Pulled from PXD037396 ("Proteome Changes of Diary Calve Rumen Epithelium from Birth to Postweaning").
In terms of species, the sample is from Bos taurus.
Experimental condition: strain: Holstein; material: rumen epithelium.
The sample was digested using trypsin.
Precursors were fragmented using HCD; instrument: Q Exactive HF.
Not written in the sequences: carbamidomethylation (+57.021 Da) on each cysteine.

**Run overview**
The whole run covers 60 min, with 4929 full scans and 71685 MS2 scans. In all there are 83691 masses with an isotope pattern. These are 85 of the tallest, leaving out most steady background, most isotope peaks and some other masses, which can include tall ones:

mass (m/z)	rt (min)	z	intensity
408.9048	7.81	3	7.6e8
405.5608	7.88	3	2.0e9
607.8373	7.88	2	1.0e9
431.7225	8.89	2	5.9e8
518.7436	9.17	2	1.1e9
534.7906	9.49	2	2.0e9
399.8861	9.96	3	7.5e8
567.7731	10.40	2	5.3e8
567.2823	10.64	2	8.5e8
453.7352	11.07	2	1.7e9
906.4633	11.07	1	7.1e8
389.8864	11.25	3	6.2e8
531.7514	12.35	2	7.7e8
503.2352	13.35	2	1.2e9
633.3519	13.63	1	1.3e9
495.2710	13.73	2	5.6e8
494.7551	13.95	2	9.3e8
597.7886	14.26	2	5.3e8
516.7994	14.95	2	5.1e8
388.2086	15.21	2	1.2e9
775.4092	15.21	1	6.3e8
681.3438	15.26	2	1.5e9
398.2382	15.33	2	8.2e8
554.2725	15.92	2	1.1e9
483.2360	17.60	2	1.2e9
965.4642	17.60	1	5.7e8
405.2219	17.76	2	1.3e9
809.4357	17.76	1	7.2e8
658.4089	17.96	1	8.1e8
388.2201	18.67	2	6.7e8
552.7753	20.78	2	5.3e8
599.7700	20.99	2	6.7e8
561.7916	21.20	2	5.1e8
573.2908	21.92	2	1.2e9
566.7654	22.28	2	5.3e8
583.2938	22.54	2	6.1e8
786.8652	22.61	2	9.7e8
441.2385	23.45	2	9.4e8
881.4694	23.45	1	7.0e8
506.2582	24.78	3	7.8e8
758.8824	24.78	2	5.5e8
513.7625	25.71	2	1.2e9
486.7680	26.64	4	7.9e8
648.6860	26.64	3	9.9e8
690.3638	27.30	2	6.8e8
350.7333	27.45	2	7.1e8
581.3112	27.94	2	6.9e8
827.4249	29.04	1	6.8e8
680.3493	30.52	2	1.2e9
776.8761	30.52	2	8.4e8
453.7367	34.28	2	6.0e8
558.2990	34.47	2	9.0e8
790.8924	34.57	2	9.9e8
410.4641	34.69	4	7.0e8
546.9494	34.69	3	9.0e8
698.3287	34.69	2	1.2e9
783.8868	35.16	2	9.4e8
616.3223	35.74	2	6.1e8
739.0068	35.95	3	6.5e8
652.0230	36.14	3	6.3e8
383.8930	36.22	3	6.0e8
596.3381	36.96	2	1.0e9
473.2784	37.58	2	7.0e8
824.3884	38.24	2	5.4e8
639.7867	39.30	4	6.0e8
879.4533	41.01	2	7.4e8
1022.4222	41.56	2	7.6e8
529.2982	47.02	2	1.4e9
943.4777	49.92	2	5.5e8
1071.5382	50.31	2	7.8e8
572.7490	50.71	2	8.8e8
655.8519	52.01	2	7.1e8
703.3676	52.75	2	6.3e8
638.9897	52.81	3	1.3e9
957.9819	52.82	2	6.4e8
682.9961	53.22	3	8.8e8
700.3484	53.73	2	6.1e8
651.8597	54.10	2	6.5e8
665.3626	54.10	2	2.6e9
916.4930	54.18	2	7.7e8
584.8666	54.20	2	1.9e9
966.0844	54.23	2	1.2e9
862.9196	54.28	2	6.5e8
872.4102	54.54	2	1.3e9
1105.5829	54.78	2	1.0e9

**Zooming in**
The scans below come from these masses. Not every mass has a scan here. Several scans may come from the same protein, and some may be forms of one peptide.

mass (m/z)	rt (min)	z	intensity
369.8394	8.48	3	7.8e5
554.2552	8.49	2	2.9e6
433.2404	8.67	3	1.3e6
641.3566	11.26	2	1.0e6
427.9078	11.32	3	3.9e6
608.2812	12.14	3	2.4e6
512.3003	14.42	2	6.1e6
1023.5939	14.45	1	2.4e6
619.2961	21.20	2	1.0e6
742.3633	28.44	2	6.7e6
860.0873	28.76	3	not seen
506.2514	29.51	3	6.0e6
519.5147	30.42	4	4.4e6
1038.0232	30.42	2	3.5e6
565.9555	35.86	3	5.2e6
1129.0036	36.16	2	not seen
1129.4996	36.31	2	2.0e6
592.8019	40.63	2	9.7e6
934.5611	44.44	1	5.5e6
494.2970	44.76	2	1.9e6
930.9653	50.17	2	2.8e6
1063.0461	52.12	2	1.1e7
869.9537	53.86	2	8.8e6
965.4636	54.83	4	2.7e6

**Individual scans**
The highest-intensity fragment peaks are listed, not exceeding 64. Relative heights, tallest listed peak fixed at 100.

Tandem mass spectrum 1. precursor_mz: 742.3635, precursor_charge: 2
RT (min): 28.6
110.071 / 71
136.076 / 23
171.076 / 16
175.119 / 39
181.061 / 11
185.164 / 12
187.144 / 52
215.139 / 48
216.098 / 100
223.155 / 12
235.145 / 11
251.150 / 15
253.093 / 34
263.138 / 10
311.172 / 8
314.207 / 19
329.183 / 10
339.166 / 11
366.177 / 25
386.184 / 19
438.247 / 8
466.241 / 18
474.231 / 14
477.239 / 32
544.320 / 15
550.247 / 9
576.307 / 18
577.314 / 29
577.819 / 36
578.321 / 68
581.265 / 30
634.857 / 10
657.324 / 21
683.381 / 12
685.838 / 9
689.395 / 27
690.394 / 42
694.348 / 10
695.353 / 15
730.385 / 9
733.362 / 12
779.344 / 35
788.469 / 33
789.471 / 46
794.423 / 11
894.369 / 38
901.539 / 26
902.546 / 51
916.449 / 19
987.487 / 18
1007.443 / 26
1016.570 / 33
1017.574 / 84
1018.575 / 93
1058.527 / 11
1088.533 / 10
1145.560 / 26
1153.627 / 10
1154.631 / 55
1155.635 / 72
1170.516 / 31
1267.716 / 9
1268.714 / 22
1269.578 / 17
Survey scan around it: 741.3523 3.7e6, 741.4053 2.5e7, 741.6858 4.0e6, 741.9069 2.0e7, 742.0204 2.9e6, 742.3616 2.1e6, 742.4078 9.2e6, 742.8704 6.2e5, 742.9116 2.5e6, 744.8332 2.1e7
Matches:
1. TIVYLDGTAQSCR: 99%
Fragment annotation:
110.071 / 71 ?
136.076 / 23 Y immonium
171.076 / 16 ?
175.119 / 39 y_1+
181.061 / 11 ?
185.164 / 12 ?
187.144 / 52 a_2+
215.139 / 48 b_2+
216.098 / 100 ?
223.155 / 12 ?
235.145 / 11 ?
251.150 / 15 ?
253.093 / 34 ?
263.138 / 10 ?
311.172 / 8 ?
314.207 / 19 b_3+
329.183 / 10 ?
339.166 / 11 ?
366.177 / 25 ?
386.184 / 19 ?
438.247 / 8 ?
466.241 / 18 ?
474.231 / 14 ?
477.239 / 32 ?
544.320 / 15 ?
550.247 / 9 y_4+
576.307 / 18 ?
577.314 / 29 ?
577.819 / 36 ?
578.321 / 68 ?
581.265 / 30 ?
634.857 / 10 ?
657.324 / 21 ?
683.381 / 12 ?
685.838 / 9 ?
689.395 / 27 ?
690.394 / 42 ?
694.348 / 10 ?
695.353 / 15 ?
730.385 / 9 ?
733.362 / 12 prec-H2O++
779.344 / 35 y_7+
788.469 / 33 ?
789.471 / 46 ?
794.423 / 11 ?
894.369 / 38 y_8+
901.539 / 26 ?
902.546 / 51 ?
916.449 / 19 ?
987.487 / 18 ?
1007.443 / 26 y_9+
1016.570 / 33 ?
1017.574 / 84 ?
1018.575 / 93 ?
1058.527 / 11 ?
1088.533 / 10 ?
1145.560 / 26 ?
1153.627 / 10 ?
1154.631 / 55 ?
1155.635 / 72 ?
1170.516 / 31 y_10+
1267.716 / 9 ?
1268.714 / 22 ?
1269.578 / 17 y_11+
Apparently also in the isolation window: SQIHDIVLVGGSTR [z=2] - 216.098 = b_2+, 329.183 = b_3+, 466.241 = b_4+, 477.239 = y_5+, 576.307 = y_6+, 581.265 = b_5+, 689.395 = y_7+, 694.348 = b_6+, 901.539 = y_9+, 1016.570 = y_10+, 1153.627 = y_11+

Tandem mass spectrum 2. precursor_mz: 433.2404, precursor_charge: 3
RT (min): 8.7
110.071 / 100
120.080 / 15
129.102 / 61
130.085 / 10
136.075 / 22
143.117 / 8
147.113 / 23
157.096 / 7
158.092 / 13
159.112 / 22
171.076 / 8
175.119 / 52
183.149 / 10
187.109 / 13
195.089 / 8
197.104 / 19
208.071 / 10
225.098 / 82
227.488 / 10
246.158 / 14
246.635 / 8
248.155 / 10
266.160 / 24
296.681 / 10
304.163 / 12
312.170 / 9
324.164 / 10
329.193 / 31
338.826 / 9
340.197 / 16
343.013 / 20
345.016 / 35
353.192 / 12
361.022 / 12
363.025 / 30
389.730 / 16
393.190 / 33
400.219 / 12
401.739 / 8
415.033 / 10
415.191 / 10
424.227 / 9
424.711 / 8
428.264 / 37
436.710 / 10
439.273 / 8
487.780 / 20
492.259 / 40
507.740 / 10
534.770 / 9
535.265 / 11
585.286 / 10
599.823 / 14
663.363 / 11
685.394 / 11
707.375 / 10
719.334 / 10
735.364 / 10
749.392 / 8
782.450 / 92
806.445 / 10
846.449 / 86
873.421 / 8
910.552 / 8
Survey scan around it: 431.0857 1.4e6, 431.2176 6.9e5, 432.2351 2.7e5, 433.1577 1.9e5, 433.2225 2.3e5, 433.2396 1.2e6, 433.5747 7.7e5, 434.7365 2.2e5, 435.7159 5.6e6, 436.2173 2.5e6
Matches:
1. VSHKPSGLVM(ox)AR: 99%
Fragment annotation:
110.071 / 100 H immonium
120.080 / 15 ?
129.102 / 61 ?
130.085 / 10 ?
136.075 / 22 ?
143.117 / 8 ?
147.113 / 23 ?
157.096 / 7 ?
158.092 / 13 y_1-NH3+
159.112 / 22 a_2+
171.076 / 8 ?
175.119 / 52 y_1+
183.149 / 10 ?
187.109 / 13 b_2+
195.089 / 8 ?
197.104 / 19 ?
208.071 / 10 ?
225.098 / 82 ?
227.488 / 10 ?
246.158 / 14 y_2+
246.635 / 8 y_4++
248.155 / 10 ?
266.160 / 24 b_5-H2O++
296.681 / 10 ?
304.163 / 12 ?
312.170 / 9 ?
324.164 / 10 b_3+
329.193 / 31 y_3-CH4SO+
338.826 / 9 ?
340.197 / 16 ?
343.013 / 20 ?
345.016 / 35 ?
353.192 / 12 internal SHK
361.022 / 12 ?
363.025 / 30 ?
389.730 / 16 ?
393.190 / 33 y_3+
400.219 / 12 y_11+++
401.739 / 8 ?
415.033 / 10 ?
415.191 / 10 ?
424.227 / 9 ?
424.711 / 8 ?
428.264 / 37 y_4-CH4SO+
436.710 / 10 ?
439.273 / 8 ?
487.780 / 20 y_9++
492.259 / 40 y_4+
507.740 / 10 ?
534.770 / 9 ?
535.265 / 11 ?
585.286 / 10 ?
599.823 / 14 y_11++
663.363 / 11 ?
685.394 / 11 y_7-CH4SO+
707.375 / 10 ?
719.334 / 10 ?
735.364 / 10 ?
749.392 / 8 y_7+
782.450 / 92 y_8-CH4SO+
806.445 / 10 b_8+
846.449 / 86 y_8+
873.421 / 8 ?
910.552 / 8 y_9-CH4SO+

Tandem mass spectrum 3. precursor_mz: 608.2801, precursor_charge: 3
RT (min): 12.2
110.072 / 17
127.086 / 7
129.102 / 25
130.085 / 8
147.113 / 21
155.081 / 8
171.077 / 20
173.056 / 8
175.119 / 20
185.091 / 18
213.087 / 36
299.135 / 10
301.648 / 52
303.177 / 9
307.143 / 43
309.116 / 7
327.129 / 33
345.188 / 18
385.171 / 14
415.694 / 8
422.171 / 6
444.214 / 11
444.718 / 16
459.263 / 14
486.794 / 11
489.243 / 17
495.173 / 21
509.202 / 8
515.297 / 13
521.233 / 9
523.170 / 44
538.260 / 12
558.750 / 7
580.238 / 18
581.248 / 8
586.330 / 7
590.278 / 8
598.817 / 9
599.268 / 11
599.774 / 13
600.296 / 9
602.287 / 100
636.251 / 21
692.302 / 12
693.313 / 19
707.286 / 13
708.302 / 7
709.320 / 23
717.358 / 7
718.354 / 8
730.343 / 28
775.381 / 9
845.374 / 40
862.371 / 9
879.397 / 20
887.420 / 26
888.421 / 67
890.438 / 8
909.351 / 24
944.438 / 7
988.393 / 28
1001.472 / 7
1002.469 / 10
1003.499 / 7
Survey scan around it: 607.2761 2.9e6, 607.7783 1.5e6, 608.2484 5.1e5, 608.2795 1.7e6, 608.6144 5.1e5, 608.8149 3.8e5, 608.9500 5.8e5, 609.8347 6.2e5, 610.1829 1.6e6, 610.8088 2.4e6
Matches: none found

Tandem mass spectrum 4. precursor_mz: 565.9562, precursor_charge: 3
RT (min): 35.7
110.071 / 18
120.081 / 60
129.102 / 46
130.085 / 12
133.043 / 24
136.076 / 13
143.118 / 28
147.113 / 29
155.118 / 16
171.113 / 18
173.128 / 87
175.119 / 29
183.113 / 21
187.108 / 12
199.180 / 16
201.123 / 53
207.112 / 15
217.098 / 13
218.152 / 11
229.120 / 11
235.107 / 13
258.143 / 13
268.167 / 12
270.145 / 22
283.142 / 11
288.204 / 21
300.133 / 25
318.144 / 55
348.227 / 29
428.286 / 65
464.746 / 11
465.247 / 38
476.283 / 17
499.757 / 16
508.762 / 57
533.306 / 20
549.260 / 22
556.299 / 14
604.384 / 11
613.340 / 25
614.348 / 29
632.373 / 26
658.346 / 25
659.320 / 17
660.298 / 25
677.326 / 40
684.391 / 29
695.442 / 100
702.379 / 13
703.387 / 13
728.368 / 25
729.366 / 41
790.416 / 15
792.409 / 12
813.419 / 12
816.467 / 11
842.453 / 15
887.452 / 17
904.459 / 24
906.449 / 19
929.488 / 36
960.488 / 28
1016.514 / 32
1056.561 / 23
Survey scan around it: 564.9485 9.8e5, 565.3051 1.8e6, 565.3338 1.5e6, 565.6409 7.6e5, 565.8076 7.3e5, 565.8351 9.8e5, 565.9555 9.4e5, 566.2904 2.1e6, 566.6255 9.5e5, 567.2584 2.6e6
Matches:
1. KLFGSVCNIQCLEK: 99%
Fragment annotation:
110.071 / 18 ?
120.081 / 60 F immonium
129.102 / 46 y_1-H2O+
130.085 / 12 y_1-NH3+
133.043 / 24 C(cam) immonium
136.076 / 13 ?
143.118 / 28 ?
147.113 / 29 y_1+
155.118 / 16 ?
171.113 / 18 ?
173.128 / 87 ?
175.119 / 29 ?
183.113 / 21 ?
187.108 / 12 ?
199.180 / 16 ?
201.123 / 53 ?
207.112 / 15 ?
217.098 / 13 ?
218.152 / 11 ?
229.120 / 11 ?
235.107 / 13 ?
258.143 / 13 y_2-H2O+
268.167 / 12 ?
270.145 / 22 ?
283.142 / 11 ?
288.204 / 21 ?
300.133 / 25 ?
318.144 / 55 ?
348.227 / 29 ?
428.286 / 65 ?
464.746 / 11 ?
465.247 / 38 ?
476.283 / 17 ?
499.757 / 16 ?
508.762 / 57 ?
533.306 / 20 b_5+
549.260 / 22 y_4+
556.299 / 14 ?
604.384 / 11 a_6+
613.340 / 25 ?
614.348 / 29 ?
632.373 / 26 b_6+
658.346 / 25 ?
659.320 / 17 y_5-H2O+
660.298 / 25 y_5-NH3+
677.326 / 40 y_5+
684.391 / 29 ?
695.442 / 100 ?
702.379 / 13 ?
703.387 / 13 ?
728.368 / 25 ?
729.366 / 41 ?
790.416 / 15 y_6+
792.409 / 12 b_7+
813.419 / 12 ?
816.467 / 11 ?
842.453 / 15 ?
887.452 / 17 ?
904.459 / 24 y_7+
906.449 / 19 b_8+
929.488 / 36 ?
960.488 / 28 ?
1016.514 / 32 ?
1056.561 / 23 ?

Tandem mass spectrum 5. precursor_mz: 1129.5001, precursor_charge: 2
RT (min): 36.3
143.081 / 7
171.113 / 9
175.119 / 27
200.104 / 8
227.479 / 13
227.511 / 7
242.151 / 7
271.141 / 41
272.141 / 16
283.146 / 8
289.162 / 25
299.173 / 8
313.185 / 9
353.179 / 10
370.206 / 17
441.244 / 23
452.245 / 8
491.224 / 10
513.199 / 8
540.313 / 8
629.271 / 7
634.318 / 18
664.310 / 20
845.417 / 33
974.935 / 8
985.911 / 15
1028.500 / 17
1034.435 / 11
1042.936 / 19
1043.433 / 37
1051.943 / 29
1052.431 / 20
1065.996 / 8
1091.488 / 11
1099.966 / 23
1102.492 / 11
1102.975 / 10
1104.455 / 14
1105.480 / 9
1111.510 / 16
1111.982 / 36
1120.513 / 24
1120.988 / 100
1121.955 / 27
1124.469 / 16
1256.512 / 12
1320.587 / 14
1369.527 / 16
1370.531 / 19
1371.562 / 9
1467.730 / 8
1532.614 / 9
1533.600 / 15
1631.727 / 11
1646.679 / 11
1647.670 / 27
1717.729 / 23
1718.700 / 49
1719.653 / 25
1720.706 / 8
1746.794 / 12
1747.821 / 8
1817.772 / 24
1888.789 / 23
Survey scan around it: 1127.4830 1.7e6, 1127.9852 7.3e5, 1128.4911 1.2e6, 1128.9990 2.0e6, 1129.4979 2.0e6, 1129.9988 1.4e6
Matches:
1. AAQVAVANYN(deam)MGSNSDYYYR: 65%
2. AAQVAVANYNMGSN(deam)SDYYYR: 5%
Too few site-determining ions to place the modification firmly.
Fragment annotation, assuming the first:
143.081 / 7 b_2+
171.113 / 9 ?
175.119 / 27 y_1+
200.104 / 8 ?
227.479 / 13 ?
227.511 / 7 ?
242.151 / 7 internal AVA
271.141 / 41 b_3+
272.141 / 16 ?
283.146 / 8 ?
289.162 / 25 ?
299.173 / 8 internal AQV
313.185 / 9 ?
353.179 / 10 b_4-NH3+
370.206 / 17 b_4+
441.244 / 23 b_5+
452.245 / 8 ?
491.224 / 10 ?
513.199 / 8 ?
540.313 / 8 b_6+
629.271 / 7 ?
634.318 / 18 ?
664.310 / 20 y_4+
845.417 / 33 ?
974.935 / 8 ?
985.911 / 15 y_17-NH3++
1028.500 / 17 ?
1034.435 / 11 ?
1042.936 / 19 ?
1043.433 / 37 ?
1051.943 / 29 ?
1052.431 / 20 ?
1065.996 / 8 ?
1091.488 / 11 ?
1099.966 / 23 ?
1102.492 / 11 ?
1102.975 / 10 ?
1104.455 / 14 ?
1105.480 / 9 ?
1111.510 / 16 ?
1111.982 / 36 ?
1120.513 / 24 ?
1120.988 / 100 prec-NH3++
1121.955 / 27 ?
1124.469 / 16 y_9+
1256.512 / 12 ?
1320.587 / 14 ?
1369.527 / 16 ?
1370.531 / 19 y_11+
1371.562 / 9 ?
1467.730 / 8 ?
1532.614 / 9 ?
1533.600 / 15 y_12+
1631.727 / 11 ?
1646.679 / 11 ?
1647.670 / 27 y_13+
1717.729 / 23 ?
1718.700 / 49 y_14+
1719.653 / 25 ?
1720.706 / 8 ?
1746.794 / 12 ?
1747.821 / 8 ?
1817.772 / 24 y_15+
1888.789 / 23 y_16+

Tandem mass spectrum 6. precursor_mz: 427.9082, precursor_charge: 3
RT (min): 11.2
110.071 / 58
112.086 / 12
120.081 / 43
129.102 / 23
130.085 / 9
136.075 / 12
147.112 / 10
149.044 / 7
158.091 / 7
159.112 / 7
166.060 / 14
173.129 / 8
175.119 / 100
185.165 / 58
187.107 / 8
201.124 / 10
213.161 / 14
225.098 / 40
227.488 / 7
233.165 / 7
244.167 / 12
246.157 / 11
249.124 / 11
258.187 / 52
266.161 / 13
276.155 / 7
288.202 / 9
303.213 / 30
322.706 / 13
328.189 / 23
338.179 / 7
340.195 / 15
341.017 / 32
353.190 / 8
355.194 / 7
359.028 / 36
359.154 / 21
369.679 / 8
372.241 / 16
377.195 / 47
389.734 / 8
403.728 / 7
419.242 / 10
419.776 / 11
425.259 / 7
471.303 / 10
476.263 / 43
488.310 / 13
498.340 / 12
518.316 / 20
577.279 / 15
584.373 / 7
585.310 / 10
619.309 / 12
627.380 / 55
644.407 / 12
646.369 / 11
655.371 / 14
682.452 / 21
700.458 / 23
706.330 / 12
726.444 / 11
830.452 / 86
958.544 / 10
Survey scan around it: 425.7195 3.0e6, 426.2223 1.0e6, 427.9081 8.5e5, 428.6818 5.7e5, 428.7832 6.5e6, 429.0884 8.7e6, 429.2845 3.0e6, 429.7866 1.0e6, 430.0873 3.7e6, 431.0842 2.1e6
Compared with scan 2, the neutral mass is about 16.00 Da lighter. The peaks in common include scan 2's b_2+, y_1+ and y_2+. Shifted by that mass: that scan's y_3+ to 377.195, y_4+ to 476.263, y_8+ to 830.452.
Matches:
1. VSHKPSGLVMAR: 99%
Fragment annotation:
110.071 / 58 H immonium
112.086 / 12 R-NH3 immonium
120.081 / 43 ?
129.102 / 23 ?
130.085 / 9 ?
136.075 / 12 ?
147.112 / 10 ?
149.044 / 7 ?
158.091 / 7 y_1-NH3+
159.112 / 7 a_2+
166.060 / 14 ?
173.129 / 8 ?
175.119 / 100 y_1+
185.165 / 58 ?
187.107 / 8 b_2+
201.124 / 10 ?
213.161 / 14 ?
225.098 / 40 ?
227.488 / 7 ?
233.165 / 7 ?
244.167 / 12 ?
246.157 / 11 y_2+
249.124 / 11 ?
258.187 / 52 ?
266.161 / 13 ?
276.155 / 7 ?
288.202 / 9 ?
303.213 / 30 ?
322.706 / 13 ?
328.189 / 23 ?
338.179 / 7 b_7-H2O++
340.195 / 15 ?
341.017 / 32 ?
353.190 / 8 internal SHK
355.194 / 7 internal PSGL
359.028 / 36 ?
359.154 / 21 ?
369.679 / 8 ?
372.241 / 16 ?
377.195 / 47 y_3+
389.734 / 8 ?
403.728 / 7 b_8++
419.242 / 10 ?
419.776 / 11 ?
425.259 / 7 ?
471.303 / 10 ?
476.263 / 43 y_4+
488.310 / 13 ?
498.340 / 12 ?
518.316 / 20 ?
577.279 / 15 ?
584.373 / 7 ?
585.310 / 10 ?
619.309 / 12 ?
627.380 / 55 ?
644.407 / 12 ?
646.369 / 11 y_6+
655.371 / 14 ?
682.452 / 21 ?
700.458 / 23 ?
706.330 / 12 ?
726.444 / 11 ?
830.452 / 86 y_8+
958.544 / 10 y_9+

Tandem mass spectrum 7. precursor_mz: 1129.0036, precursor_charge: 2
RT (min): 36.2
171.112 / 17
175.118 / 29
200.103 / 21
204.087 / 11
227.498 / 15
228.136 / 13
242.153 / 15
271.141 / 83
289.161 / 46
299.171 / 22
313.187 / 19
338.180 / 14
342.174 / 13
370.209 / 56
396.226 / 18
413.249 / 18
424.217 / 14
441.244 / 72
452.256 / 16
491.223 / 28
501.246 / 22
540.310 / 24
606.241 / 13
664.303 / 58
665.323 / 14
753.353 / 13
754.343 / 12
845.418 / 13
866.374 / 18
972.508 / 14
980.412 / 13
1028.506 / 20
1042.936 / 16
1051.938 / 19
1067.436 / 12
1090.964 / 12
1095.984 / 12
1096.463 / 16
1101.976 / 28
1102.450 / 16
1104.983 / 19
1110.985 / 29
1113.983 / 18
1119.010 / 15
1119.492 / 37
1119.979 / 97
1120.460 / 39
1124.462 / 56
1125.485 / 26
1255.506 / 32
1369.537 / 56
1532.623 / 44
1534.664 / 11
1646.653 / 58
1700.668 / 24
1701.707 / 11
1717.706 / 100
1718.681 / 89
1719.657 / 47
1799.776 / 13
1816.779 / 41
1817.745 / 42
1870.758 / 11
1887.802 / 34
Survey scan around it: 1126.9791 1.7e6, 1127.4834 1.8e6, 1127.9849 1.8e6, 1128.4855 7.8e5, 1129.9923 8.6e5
Matches:
1. AAQVAVANYNMGSNSDYYYR: 99%
Fragment annotation:
171.112 / 17 internal VA
175.118 / 29 y_1+
200.103 / 21 internal AQ
204.087 / 11 ?
227.498 / 15 ?
228.136 / 13 internal QV
242.153 / 15 ?
271.141 / 83 b_3+
289.161 / 46 ?
299.171 / 22 internal AQV
313.187 / 19 ?
338.180 / 14 y_2+
342.174 / 13 ?
370.209 / 56 b_4+
396.226 / 18 ?
413.249 / 18 a_5+
424.217 / 14 b_5-NH3+
441.244 / 72 b_5+
452.256 / 16 ?
491.223 / 28 ?
501.246 / 22 y_3+
540.310 / 24 b_6+
606.241 / 13 ?
664.303 / 58 y_4+
665.323 / 14 ?
753.353 / 13 ?
754.343 / 12 ?
845.418 / 13 ?
866.374 / 18 y_6+
972.508 / 14 ?
980.412 / 13 y_7+
1028.506 / 20 ?
1042.936 / 16 ?
1051.938 / 19 ?
1067.436 / 12 y_8+
1090.964 / 12 ?
1095.984 / 12 ?
1096.463 / 16 ?
1101.976 / 28 ?
1102.450 / 16 ?
1104.983 / 19 ?
1110.985 / 29 ?
1113.983 / 18 ?
1119.010 / 15 ?
1119.492 / 37 ?
1119.979 / 97 prec-H2O++
1120.460 / 39 ?
1124.462 / 56 y_9+
1125.485 / 26 ?
1255.506 / 32 y_10+
1369.537 / 56 y_11+
1532.623 / 44 y_12+
1534.664 / 11 ?
1646.653 / 58 y_13+
1700.668 / 24 y_14-NH3+
1701.707 / 11 ?
1717.706 / 100 y_14+
1718.681 / 89 ?
1719.657 / 47 ?
1799.776 / 13 ?
1816.779 / 41 y_15+
1817.745 / 42 ?
1870.758 / 11 y_16-NH3+
1887.802 / 34 y_16+

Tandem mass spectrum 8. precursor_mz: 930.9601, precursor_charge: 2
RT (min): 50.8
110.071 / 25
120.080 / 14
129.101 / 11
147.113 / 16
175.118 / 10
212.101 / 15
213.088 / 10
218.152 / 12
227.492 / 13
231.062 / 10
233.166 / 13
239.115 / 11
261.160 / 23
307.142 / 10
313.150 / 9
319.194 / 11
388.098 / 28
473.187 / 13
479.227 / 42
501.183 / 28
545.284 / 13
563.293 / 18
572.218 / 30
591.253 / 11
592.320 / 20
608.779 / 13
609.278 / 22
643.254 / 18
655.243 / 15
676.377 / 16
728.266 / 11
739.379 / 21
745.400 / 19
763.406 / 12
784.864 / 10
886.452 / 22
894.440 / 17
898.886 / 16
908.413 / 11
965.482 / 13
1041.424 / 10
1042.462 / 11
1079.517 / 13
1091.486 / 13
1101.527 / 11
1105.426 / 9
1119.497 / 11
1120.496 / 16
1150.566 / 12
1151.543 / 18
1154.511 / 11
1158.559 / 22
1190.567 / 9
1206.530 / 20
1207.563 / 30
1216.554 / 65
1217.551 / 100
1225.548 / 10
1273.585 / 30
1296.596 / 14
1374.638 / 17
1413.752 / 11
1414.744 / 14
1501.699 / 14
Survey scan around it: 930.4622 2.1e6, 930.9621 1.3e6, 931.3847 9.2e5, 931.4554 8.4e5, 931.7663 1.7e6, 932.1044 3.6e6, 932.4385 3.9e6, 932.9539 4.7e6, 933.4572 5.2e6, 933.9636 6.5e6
Matches: unassigned

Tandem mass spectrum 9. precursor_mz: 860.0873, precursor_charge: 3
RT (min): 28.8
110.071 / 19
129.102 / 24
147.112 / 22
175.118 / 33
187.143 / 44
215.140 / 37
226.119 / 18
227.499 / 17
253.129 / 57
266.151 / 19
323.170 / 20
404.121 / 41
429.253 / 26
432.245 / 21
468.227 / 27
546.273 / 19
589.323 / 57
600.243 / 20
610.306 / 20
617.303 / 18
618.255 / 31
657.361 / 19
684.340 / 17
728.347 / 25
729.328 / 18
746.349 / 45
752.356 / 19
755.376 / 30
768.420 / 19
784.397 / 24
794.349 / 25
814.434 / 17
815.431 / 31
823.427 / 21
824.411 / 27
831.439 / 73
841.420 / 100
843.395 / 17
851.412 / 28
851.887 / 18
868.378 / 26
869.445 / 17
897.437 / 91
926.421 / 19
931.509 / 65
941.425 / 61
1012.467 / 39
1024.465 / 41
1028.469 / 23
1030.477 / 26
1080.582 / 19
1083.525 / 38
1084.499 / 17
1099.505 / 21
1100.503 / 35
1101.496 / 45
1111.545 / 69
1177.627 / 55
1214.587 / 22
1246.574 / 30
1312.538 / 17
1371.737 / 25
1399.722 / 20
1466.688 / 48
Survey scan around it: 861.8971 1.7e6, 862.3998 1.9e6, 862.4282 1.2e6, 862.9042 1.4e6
Matches:
1. IRGPEESQPPQLYAAGEGEEPAPR: 90%
Fragment annotation:
110.071 / 19 ?
129.102 / 24 ?
147.112 / 22 ?
175.118 / 33 y_1+
187.143 / 44 ?
215.140 / 37 ?
226.119 / 18 ?
227.499 / 17 ?
253.129 / 57 ?
266.151 / 19 internal PAP
323.170 / 20 internal QPP
404.121 / 41 ?
429.253 / 26 ?
432.245 / 21 ?
468.227 / 27 ?
546.273 / 19 b_10++
589.323 / 57 ?
600.243 / 20 ?
610.306 / 20 b_11++
617.303 / 18 ?
618.255 / 31 ?
657.361 / 19 ?
684.340 / 17 ?
728.347 / 25 ?
729.328 / 18 ?
746.349 / 45 ?
752.356 / 19 b_7-NH3+
755.376 / 30 y_7+
768.420 / 19 ?
784.397 / 24 ?
794.349 / 25 ?
814.434 / 17 ?
815.431 / 31 ?
823.427 / 21 ?
824.411 / 27 ?
831.439 / 73 ?
841.420 / 100 y_16++
843.395 / 17 ?
851.412 / 28 ?
851.887 / 18 ?
868.378 / 26 ?
869.445 / 17 a_8+
897.437 / 91 b_8+
926.421 / 19 ?
931.509 / 65 ?
941.425 / 61 y_9+
1012.467 / 39 y_10+
1024.465 / 41 ?
1028.469 / 23 ?
1030.477 / 26 ?
1080.582 / 19 ?
1083.525 / 38 y_11+
1084.499 / 17 ?
1099.505 / 21 ?
1100.503 / 35 ?
1101.496 / 45 ?
1111.545 / 69 ?
1177.627 / 55 ?
1214.587 / 22 ?
1246.574 / 30 y_12+
1312.538 / 17 ?
1371.737 / 25 ?
1399.722 / 20 ?
1466.688 / 48 ?

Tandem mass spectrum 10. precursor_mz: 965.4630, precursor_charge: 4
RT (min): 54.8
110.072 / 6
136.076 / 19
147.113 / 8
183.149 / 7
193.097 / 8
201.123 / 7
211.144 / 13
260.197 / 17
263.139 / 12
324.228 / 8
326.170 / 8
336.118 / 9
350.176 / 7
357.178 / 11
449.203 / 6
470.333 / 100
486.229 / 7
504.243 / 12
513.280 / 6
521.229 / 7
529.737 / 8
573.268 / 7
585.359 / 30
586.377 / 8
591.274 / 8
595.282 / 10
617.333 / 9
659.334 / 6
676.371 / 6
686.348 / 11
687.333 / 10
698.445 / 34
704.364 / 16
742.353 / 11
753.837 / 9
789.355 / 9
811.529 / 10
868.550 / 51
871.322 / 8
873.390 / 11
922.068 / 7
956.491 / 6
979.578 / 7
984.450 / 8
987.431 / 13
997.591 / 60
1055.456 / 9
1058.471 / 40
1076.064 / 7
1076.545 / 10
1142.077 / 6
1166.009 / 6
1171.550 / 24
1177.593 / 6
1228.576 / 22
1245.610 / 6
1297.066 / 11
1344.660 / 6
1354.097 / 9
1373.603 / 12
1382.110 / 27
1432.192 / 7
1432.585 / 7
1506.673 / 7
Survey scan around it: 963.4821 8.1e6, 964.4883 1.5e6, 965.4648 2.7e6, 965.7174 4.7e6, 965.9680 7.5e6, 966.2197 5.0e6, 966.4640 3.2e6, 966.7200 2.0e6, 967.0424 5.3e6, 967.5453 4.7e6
Matches:
1. GTEVAHFMNALGYDAMALGNHEFDNGVEGLIDPLLK: 99%
Fragment annotation:
110.072 / 6 H immonium
136.076 / 19 Y immonium
147.113 / 8 y_1+
183.149 / 7 internal PL-CO
193.097 / 8 ?
201.123 / 7 ?
211.144 / 13 internal PL
260.197 / 17 y_2+
263.139 / 12 ?
324.228 / 8 internal PLL
326.170 / 8 internal IDP
336.118 / 9 internal GYD
350.176 / 7 ?
357.178 / 11 ?
449.203 / 6 internal LGYD
470.333 / 100 y_4+
486.229 / 7 ?
504.243 / 12 ?
513.280 / 6 ?
521.229 / 7 b_10-NH3++
529.737 / 8 b_10++
573.268 / 7 ?
585.359 / 30 y_5+
586.377 / 8 ?
591.274 / 8 ?
595.282 / 10 b_6+
617.333 / 9 ?
659.334 / 6 ?
676.371 / 6 ?
686.348 / 11 ?
687.333 / 10 ?
698.445 / 34 y_6+
704.364 / 16 ?
742.353 / 11 b_7+
753.837 / 9 b_14++
789.355 / 9 b_15++
811.529 / 10 y_7+
868.550 / 51 y_8+
871.322 / 8 ?
873.390 / 11 b_8+
922.068 / 7 ?
956.491 / 6 ?
979.578 / 7 y_9-H2O+
984.450 / 8 ?
987.431 / 13 b_9+
997.591 / 60 y_9+
1055.456 / 9 ?
1058.471 / 40 b_10+
1076.064 / 7 y_20++
1076.545 / 10 ?
1142.077 / 6 ?
1166.009 / 6 ?
1171.550 / 24 b_11+
1177.593 / 6 ?
1228.576 / 22 b_12+
1245.610 / 6 ?
1297.066 / 11 ?
1344.660 / 6 y_25++
1354.097 / 9 ?
1373.603 / 12 ?
1382.110 / 27 b_26++
1432.192 / 7 ?
1432.585 / 7 ?
1506.673 / 7 b_14+

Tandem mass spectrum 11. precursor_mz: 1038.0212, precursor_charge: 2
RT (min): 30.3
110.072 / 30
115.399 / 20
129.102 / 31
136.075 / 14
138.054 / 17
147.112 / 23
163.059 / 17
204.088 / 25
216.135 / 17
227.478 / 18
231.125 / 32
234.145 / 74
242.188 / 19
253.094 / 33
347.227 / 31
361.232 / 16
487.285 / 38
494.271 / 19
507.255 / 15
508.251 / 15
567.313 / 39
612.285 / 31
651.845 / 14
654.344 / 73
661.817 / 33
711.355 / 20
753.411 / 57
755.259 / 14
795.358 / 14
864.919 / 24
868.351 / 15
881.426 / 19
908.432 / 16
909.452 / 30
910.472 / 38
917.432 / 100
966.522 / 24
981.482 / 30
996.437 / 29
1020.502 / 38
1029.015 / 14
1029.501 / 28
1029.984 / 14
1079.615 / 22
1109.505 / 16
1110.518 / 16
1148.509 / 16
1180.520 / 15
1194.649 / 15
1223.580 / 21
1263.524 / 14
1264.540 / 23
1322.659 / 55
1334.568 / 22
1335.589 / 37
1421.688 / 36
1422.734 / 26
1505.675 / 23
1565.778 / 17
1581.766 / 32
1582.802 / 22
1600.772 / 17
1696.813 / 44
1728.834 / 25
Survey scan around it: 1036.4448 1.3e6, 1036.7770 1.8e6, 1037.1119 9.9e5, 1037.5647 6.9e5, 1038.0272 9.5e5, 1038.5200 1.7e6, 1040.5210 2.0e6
Matches:
1. IKHDSGDQDINVVSGYISK: 99%
Fragment annotation:
110.072 / 30 H immonium
115.399 / 20 ?
129.102 / 31 y_1-H2O+
136.075 / 14 Y immonium
138.054 / 17 ?
147.112 / 23 y_1+
163.059 / 17 ?
204.088 / 25 ?
216.135 / 17 y_2-H2O+
227.478 / 18 ?
231.125 / 32 ?
234.145 / 74 y_2+
242.188 / 19 b_2+
253.094 / 33 internal HD
347.227 / 31 y_3+
361.232 / 16 b_3-H2O+
487.285 / 38 ?
494.271 / 19 b_4+
507.255 / 15 ?
508.251 / 15 ?
567.313 / 39 y_5+
612.285 / 31 b_11++
651.845 / 14 ?
654.344 / 73 y_6+
661.817 / 33 b_12++
711.355 / 20 b_13++
753.411 / 57 y_7+
755.259 / 14 ?
795.358 / 14 ?
864.919 / 24 b_16++
868.351 / 15 ?
881.426 / 19 b_8+
908.432 / 16 y_17-H2O++
909.452 / 30 ?
910.472 / 38 ?
917.432 / 100 y_17++
966.522 / 24 y_9+
981.482 / 30 y_18++
996.437 / 29 b_9+
1020.502 / 38 ?
1029.015 / 14 prec-H2O++
1029.501 / 28 prec-NH3++
1029.984 / 14 ?
1079.615 / 22 y_10+
1109.505 / 16 b_10+
1110.518 / 16 b_10+ isotope
1148.509 / 16 ?
1180.520 / 15 ?
1194.649 / 15 y_11+
1223.580 / 21 b_11+
1263.524 / 14 ?
1264.540 / 23 ?
1322.659 / 55 b_12+
1334.568 / 22 ?
1335.589 / 37 ?
1421.688 / 36 b_13+
1422.734 / 26 ?
1505.675 / 23 ?
1565.778 / 17 b_15+
1581.766 / 32 y_15+
1582.802 / 22 ?
1600.772 / 17 ?
1696.813 / 44 y_16+
1728.834 / 25 b_16+

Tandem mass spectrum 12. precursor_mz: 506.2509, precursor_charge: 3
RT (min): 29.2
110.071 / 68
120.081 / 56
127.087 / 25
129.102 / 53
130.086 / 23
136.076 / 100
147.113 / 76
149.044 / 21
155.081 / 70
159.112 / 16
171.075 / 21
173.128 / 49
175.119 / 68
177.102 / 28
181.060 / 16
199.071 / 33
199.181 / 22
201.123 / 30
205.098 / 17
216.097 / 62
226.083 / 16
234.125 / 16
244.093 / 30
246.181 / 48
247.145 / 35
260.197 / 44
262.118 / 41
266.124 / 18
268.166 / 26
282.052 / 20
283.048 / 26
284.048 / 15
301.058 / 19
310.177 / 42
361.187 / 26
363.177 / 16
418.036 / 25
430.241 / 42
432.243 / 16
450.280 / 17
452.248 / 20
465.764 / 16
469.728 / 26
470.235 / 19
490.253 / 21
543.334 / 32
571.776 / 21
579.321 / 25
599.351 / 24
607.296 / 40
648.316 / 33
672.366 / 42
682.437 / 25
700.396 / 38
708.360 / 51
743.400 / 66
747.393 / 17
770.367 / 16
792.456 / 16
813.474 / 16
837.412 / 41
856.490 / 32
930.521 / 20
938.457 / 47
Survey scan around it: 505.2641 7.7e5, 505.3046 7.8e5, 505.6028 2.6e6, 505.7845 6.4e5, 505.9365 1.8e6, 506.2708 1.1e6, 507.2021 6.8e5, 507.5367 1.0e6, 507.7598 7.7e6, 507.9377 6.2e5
Matches:
1. HAGPPFYVTDGEVK: 99%
Fragment annotation:
110.071 / 68 H immonium
120.081 / 56 F immonium
127.087 / 25 ?
129.102 / 53 y_1-H2O+
130.086 / 23 y_1-NH3+
136.076 / 100 Y immonium
147.113 / 76 y_1+
149.044 / 21 ?
155.081 / 70 ?
159.112 / 16 ?
171.075 / 21 ?
173.128 / 49 ?
175.119 / 68 ?
177.102 / 28 ?
181.060 / 16 ?
199.071 / 33 ?
199.181 / 22 ?
201.123 / 30 ?
205.098 / 17 ?
216.097 / 62 ?
226.083 / 16 ?
234.125 / 16 ?
244.093 / 30 ?
246.181 / 48 y_2+
247.145 / 35 ?
260.197 / 44 ?
262.118 / 41 ?
266.124 / 18 b_3+
268.166 / 26 ?
282.052 / 20 ?
283.048 / 26 ?
284.048 / 15 ?
301.058 / 19 ?
310.177 / 42 ?
361.187 / 26 ?
363.177 / 16 b_4+
418.036 / 25 ?
430.241 / 42 ?
432.243 / 16 y_4+
450.280 / 17 ?
452.248 / 20 ?
465.764 / 16 ?
469.728 / 26 ?
470.235 / 19 ?
490.253 / 21 ?
543.334 / 32 ?
571.776 / 21 b_11++
579.321 / 25 ?
599.351 / 24 ?
607.296 / 40 b_6+
648.316 / 33 y_6+
672.366 / 42 ?
682.437 / 25 ?
700.396 / 38 ?
708.360 / 51 ?
743.400 / 66 ?
747.393 / 17 y_7+
770.367 / 16 b_7+
792.456 / 16 ?
813.474 / 16 ?
837.412 / 41 ?
856.490 / 32 ?
930.521 / 20 ?
938.457 / 47 ?
Apparently also in the isolation window: GPLAELPSAR [z=2] - 155.081 = b_2+, 175.119 = y_1+, 268.166 = b_3+, 430.241 = y_4+, 672.366 = y_6+, 743.400 = y_7+, 856.490 = y_8+

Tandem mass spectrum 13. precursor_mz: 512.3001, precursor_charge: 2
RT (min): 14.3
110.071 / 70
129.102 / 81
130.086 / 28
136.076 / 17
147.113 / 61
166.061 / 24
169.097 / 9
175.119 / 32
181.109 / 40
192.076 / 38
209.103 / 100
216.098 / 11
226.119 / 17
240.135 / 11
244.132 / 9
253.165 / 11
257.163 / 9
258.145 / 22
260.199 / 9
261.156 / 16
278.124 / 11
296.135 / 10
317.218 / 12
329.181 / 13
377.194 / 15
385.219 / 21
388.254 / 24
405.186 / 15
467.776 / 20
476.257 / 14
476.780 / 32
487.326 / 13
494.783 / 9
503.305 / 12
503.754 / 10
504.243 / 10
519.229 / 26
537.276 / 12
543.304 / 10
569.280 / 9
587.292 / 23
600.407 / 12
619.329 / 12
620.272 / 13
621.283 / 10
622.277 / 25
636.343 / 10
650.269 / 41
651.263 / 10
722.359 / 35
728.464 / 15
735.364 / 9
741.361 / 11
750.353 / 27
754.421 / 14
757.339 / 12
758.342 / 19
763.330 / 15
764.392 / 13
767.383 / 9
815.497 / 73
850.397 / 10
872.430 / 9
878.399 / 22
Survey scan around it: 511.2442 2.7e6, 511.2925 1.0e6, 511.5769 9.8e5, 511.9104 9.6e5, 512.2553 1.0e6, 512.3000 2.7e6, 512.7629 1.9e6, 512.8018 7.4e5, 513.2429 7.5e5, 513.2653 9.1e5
Matches:
1. AHSQLVAGIK: 99%
Fragment annotation:
110.071 / 70 H immonium
129.102 / 81 y_1-H2O+
130.086 / 28 y_1-NH3+
136.076 / 17 ?
147.113 / 61 y_1+
166.061 / 24 ?
169.097 / 9 ?
175.119 / 32 ?
181.109 / 40 a_2+
192.076 / 38 ?
209.103 / 100 b_2+
216.098 / 11 internal SQ
226.119 / 17 ?
240.135 / 11 ?
244.132 / 9 ?
253.165 / 11 ?
257.163 / 9 ?
258.145 / 22 ?
260.199 / 9 y_2+
261.156 / 16 ?
278.124 / 11 b_3-H2O+
296.135 / 10 b_3+
317.218 / 12 y_3+
329.181 / 13 internal SQL
377.194 / 15 ?
385.219 / 21 ?
388.254 / 24 y_4+
405.186 / 15 ?
467.776 / 20 y_9-H2O++
476.257 / 14 ?
476.780 / 32 y_9++
487.326 / 13 y_5+
494.783 / 9 ?
503.305 / 12 ?
503.754 / 10 ?
504.243 / 10 ?
519.229 / 26 ?
537.276 / 12 b_5+
543.304 / 10 ?
569.280 / 9 ?
587.292 / 23 ?
600.407 / 12 y_6+
619.329 / 12 ?
620.272 / 13 ?
621.283 / 10 ?
622.277 / 25 ?
636.343 / 10 b_6+
650.269 / 41 ?
651.263 / 10 ?
722.359 / 35 ?
728.464 / 15 y_7+
735.364 / 9 ?
741.361 / 11 ?
750.353 / 27 ?
754.421 / 14 ?
757.339 / 12 ?
758.342 / 19 ?
763.330 / 15 ?
764.392 / 13 b_8+
767.383 / 9 ?
815.497 / 73 y_8+
850.397 / 10 ?
872.430 / 9 ?
878.399 / 22 ?

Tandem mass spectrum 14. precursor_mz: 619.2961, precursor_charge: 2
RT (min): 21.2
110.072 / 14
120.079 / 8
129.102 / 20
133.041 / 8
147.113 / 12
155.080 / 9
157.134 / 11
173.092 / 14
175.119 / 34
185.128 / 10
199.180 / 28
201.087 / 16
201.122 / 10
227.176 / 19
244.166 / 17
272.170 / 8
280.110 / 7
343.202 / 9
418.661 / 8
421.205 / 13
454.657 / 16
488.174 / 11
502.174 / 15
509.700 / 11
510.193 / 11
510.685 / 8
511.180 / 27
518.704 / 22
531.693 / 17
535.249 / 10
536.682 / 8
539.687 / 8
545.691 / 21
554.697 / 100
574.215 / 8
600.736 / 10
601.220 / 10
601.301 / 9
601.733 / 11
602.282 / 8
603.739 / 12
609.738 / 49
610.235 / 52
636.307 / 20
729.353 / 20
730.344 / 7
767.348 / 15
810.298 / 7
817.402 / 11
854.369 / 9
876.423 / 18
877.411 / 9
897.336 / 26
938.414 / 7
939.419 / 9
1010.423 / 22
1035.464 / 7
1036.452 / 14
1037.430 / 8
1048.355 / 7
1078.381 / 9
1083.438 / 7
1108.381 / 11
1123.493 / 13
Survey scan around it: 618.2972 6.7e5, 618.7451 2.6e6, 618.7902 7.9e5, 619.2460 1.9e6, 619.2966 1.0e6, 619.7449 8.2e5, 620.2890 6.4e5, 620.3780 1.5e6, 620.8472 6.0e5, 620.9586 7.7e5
Matches:
1. ILLSCDSASDR picked at isotope +1: 99%
Fragment annotation:
110.072 / 14 ?
120.079 / 8 ?
129.102 / 20 ?
133.041 / 8 ?
147.113 / 12 ?
155.080 / 9 ?
157.134 / 11 ?
173.092 / 14 ?
175.119 / 34 y_1+
185.128 / 10 ?
199.180 / 28 a_2+
201.087 / 16 ?
201.122 / 10 ?
227.176 / 19 b_2+
244.166 / 17 ?
272.170 / 8 ?
280.110 / 7 ?
343.202 / 9 ?
418.661 / 8 ?
421.205 / 13 ?
454.657 / 16 ?
488.174 / 11 ?
502.174 / 15 ?
509.700 / 11 ?
510.193 / 11 ?
510.685 / 8 ?
511.180 / 27 ?
518.704 / 22 ?
531.693 / 17 ?
535.249 / 10 y_5+
536.682 / 8 ?
539.687 / 8 ?
545.691 / 21 ?
554.697 / 100 ?
574.215 / 8 ?
600.736 / 10 ?
601.220 / 10 ?
601.301 / 9 ?
601.733 / 11 ?
602.282 / 8 ?
603.739 / 12 ?
609.738 / 49 ?
610.235 / 52 ?
636.307 / 20 ?
729.353 / 20 ?
730.344 / 7 ?
767.348 / 15 ?
810.298 / 7 y_7+
817.402 / 11 ?
854.369 / 9 ?
876.423 / 18 ?
877.411 / 9 ?
897.336 / 26 y_8+
938.414 / 7 ?
939.419 / 9 ?
1010.423 / 22 y_9+
1035.464 / 7 ?
1036.452 / 14 ?
1037.430 / 8 ?
1048.355 / 7 ?
1078.381 / 9 ?
1083.438 / 7 ?
1108.381 / 11 ?
1123.493 / 13 y_10+

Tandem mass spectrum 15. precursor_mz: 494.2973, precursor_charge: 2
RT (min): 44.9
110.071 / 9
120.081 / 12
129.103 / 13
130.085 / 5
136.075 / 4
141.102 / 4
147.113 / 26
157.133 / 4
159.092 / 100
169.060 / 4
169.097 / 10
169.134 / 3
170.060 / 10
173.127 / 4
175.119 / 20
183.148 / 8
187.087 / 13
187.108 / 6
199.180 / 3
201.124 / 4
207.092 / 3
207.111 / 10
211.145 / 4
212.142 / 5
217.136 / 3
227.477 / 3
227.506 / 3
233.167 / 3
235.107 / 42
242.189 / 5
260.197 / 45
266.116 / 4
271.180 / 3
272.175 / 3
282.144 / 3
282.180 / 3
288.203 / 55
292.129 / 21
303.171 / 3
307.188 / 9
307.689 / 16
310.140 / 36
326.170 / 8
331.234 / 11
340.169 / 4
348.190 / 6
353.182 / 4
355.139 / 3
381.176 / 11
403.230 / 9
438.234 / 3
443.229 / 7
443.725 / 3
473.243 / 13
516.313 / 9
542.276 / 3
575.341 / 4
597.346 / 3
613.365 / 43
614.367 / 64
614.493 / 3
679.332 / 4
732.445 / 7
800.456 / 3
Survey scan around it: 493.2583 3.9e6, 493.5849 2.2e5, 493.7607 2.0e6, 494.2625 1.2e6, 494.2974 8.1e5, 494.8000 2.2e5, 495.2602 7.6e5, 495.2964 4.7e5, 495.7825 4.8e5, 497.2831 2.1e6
Matches: not identified

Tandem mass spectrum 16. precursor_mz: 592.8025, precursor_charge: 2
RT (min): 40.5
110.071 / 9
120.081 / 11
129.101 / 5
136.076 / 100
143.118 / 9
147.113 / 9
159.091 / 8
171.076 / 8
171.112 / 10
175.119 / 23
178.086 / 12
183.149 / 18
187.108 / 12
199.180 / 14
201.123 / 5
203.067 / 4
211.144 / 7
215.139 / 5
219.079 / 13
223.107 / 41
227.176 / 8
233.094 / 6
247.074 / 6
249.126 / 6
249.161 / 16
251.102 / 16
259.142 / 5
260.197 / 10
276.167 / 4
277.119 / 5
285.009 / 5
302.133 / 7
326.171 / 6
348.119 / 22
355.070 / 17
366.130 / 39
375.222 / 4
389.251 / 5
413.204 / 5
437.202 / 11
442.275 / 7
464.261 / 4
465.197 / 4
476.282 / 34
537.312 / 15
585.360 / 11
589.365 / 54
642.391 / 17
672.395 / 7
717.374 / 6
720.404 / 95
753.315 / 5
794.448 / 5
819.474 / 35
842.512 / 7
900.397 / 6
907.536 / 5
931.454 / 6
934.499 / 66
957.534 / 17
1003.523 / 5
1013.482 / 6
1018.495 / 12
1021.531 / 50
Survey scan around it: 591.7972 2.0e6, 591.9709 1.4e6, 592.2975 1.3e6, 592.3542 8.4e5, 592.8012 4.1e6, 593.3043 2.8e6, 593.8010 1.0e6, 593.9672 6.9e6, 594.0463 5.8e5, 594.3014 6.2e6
Matches:
1. YSDVMLSLTR: 99%
Fragment annotation:
110.071 / 9 ?
120.081 / 11 ?
129.101 / 5 ?
136.076 / 100 Y immonium
143.118 / 9 ?
147.113 / 9 ?
159.091 / 8 ?
171.076 / 8 ?
171.112 / 10 ?
175.119 / 23 y_1+
178.086 / 12 ?
183.149 / 18 ?
187.108 / 12 ?
199.180 / 14 ?
201.123 / 5 internal LS
203.067 / 4 internal SD
211.144 / 7 ?
215.139 / 5 internal LT
219.079 / 13 ?
223.107 / 41 a_2+
227.176 / 8 ?
233.094 / 6 b_2-H2O+
247.074 / 6 ?
249.126 / 6 ?
249.161 / 16 ?
251.102 / 16 b_2+
259.142 / 5 y_2-NH3+
260.197 / 10 ?
276.167 / 4 y_2+
277.119 / 5 ?
285.009 / 5 ?
302.133 / 7 internal SDV
326.171 / 6 ?
348.119 / 22 b_3-H2O+
355.070 / 17 ?
366.130 / 39 b_3+
375.222 / 4 ?
389.251 / 5 y_3+
413.204 / 5 ?
437.202 / 11 a_4+
442.275 / 7 ?
464.261 / 4 ?
465.197 / 4 b_4+
476.282 / 34 y_4+
537.312 / 15 ?
585.360 / 11 ?
589.365 / 54 y_5+
642.391 / 17 ?
672.395 / 7 ?
717.374 / 6 ?
720.404 / 95 y_6+
753.315 / 5 ?
794.448 / 5 ?
819.474 / 35 y_7+
842.512 / 7 ?
900.397 / 6 ?
907.536 / 5 ?
931.454 / 6 ?
934.499 / 66 y_8+
957.534 / 17 ?
1003.523 / 5 y_9-H2O+
1013.482 / 6 ?
1018.495 / 12 ?
1021.531 / 50 y_9+

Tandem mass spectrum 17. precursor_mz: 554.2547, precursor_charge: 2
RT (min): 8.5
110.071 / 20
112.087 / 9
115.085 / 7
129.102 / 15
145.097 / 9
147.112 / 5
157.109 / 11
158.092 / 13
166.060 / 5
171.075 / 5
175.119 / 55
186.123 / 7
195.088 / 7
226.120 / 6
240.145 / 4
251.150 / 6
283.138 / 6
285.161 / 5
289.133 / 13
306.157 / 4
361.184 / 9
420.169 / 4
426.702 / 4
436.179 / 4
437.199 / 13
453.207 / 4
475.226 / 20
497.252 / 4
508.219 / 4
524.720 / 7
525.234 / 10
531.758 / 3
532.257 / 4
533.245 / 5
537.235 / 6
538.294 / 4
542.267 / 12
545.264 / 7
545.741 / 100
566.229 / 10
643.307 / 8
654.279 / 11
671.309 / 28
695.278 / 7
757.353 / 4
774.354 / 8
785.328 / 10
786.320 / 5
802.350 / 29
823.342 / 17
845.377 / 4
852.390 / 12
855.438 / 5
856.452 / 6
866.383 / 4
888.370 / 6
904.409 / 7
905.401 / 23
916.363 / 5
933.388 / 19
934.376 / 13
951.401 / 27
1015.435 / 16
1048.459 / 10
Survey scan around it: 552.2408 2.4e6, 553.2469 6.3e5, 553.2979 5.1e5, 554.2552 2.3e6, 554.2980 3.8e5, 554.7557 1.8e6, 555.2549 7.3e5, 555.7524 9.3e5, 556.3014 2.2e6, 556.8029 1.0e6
Matches:
1. RQQEEMMR: 99%
Fragment annotation:
110.071 / 20 ?
112.087 / 9 R-NH3 immonium
115.085 / 7 ?
129.102 / 15 ?
145.097 / 9 ?
147.112 / 5 ?
157.109 / 11 y_1-H2O+
158.092 / 13 y_1-NH3+
166.060 / 5 ?
171.075 / 5 ?
175.119 / 55 y_1+
186.123 / 7 ?
195.088 / 7 ?
226.120 / 6 ?
240.145 / 4 ?
251.150 / 6 ?
283.138 / 6 ?
285.161 / 5 ?
289.133 / 13 y_2-NH3+
306.157 / 4 y_2+
361.184 / 9 ?
420.169 / 4 y_3-NH3+
426.702 / 4 ?
436.179 / 4 ?
437.199 / 13 y_3+
453.207 / 4 ?
475.226 / 20 ?
497.252 / 4 ?
508.219 / 4 ?
524.720 / 7 ?
525.234 / 10 ?
531.758 / 3 ?
532.257 / 4 ?
533.245 / 5 ?
537.235 / 6 ?
538.294 / 4 ?
542.267 / 12 b_4+
545.264 / 7 ?
545.741 / 100 prec-NH3++
566.229 / 10 ?
643.307 / 8 ?
654.279 / 11 b_5-NH3+
671.309 / 28 b_5+
695.278 / 7 y_5+
757.353 / 4 ?
774.354 / 8 a_6+
785.328 / 10 b_6-NH3+
786.320 / 5 ?
802.350 / 29 b_6+
823.342 / 17 y_6+
845.377 / 4 ?
852.390 / 12 ?
855.438 / 5 ?
856.452 / 6 ?
866.383 / 4 ?
888.370 / 6 ?
904.409 / 7 ?
905.401 / 23 a_7+
916.363 / 5 b_7-NH3+
933.388 / 19 b_7+
934.376 / 13 y_7-NH3+
951.401 / 27 y_7+
1015.435 / 16 ?
1048.459 / 10 ?

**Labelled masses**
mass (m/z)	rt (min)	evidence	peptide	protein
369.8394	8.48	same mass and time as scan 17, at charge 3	RQQEEMMR	NONO
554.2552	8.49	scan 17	RQQEEMMR	NONO
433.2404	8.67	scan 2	VSHKPSGLVM(ox)AR	MAP2K1
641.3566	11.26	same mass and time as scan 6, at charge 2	VSHKPSGLVMAR	MAP2K1
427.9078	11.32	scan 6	VSHKPSGLVMAR	MAP2K1
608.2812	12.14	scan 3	no label	-
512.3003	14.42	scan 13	AHSQLVAGIK	CST6
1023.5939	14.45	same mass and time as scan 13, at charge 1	AHSQLVAGIK	CST6
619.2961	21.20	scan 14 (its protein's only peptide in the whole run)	ILLSCDSASDR picked at isotope +1	ARHGEF16 (rests on one peptide)
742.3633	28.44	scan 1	TIVYLDGTAQSCR	NT5E
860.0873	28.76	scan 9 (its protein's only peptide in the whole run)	IRGPEESQPPQLYAAGEGEEPAPR	EXOSC6 (rests on one peptide)
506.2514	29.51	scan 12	HAGPPFYVTDGEVK	TPMT
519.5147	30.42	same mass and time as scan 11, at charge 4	IKHDSGDQDINVVSGYISK	NT5E
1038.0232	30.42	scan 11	IKHDSGDQDINVVSGYISK	NT5E
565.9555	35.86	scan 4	KLFGSVCNIQCLEK	TPMT
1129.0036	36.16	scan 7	AAQVAVANYNMGSNSDYYYR	CST6
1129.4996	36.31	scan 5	AAQVAVANYN(deam)MGSNSDYYYR (uncertain)	CST6, if the peptide is right
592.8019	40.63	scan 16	YSDVMLSLTR	TPMT
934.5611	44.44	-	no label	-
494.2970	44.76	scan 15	no label	-
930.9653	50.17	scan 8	no label	-
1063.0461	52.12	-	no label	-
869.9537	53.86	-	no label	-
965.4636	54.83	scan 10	GTEVAHFMNALGYDAMALGNHEFDNGVEGLIDPLLK	NT5E

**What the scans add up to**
- Scans 1, 10 and 11: 3 peptides of 5'-nucleotidase (NT5E, Q05927). These scans cover residues 98-133, 342-354 and 516-534 of its 574 residues.
- Scans 4, 12 and 16: 3 peptides of Thiopurine S-methyltransferase (TPMT, Q17QQ2). These scans cover residues 166-175 and 192-219 of its 245 residues.
- Scans 7 and 13: 2 peptides of Cystatin E/M (CST6, Q5DPW9). These scans cover residues 51-70 and 77-86 of its 149 residues. Scan 5 may belong here too.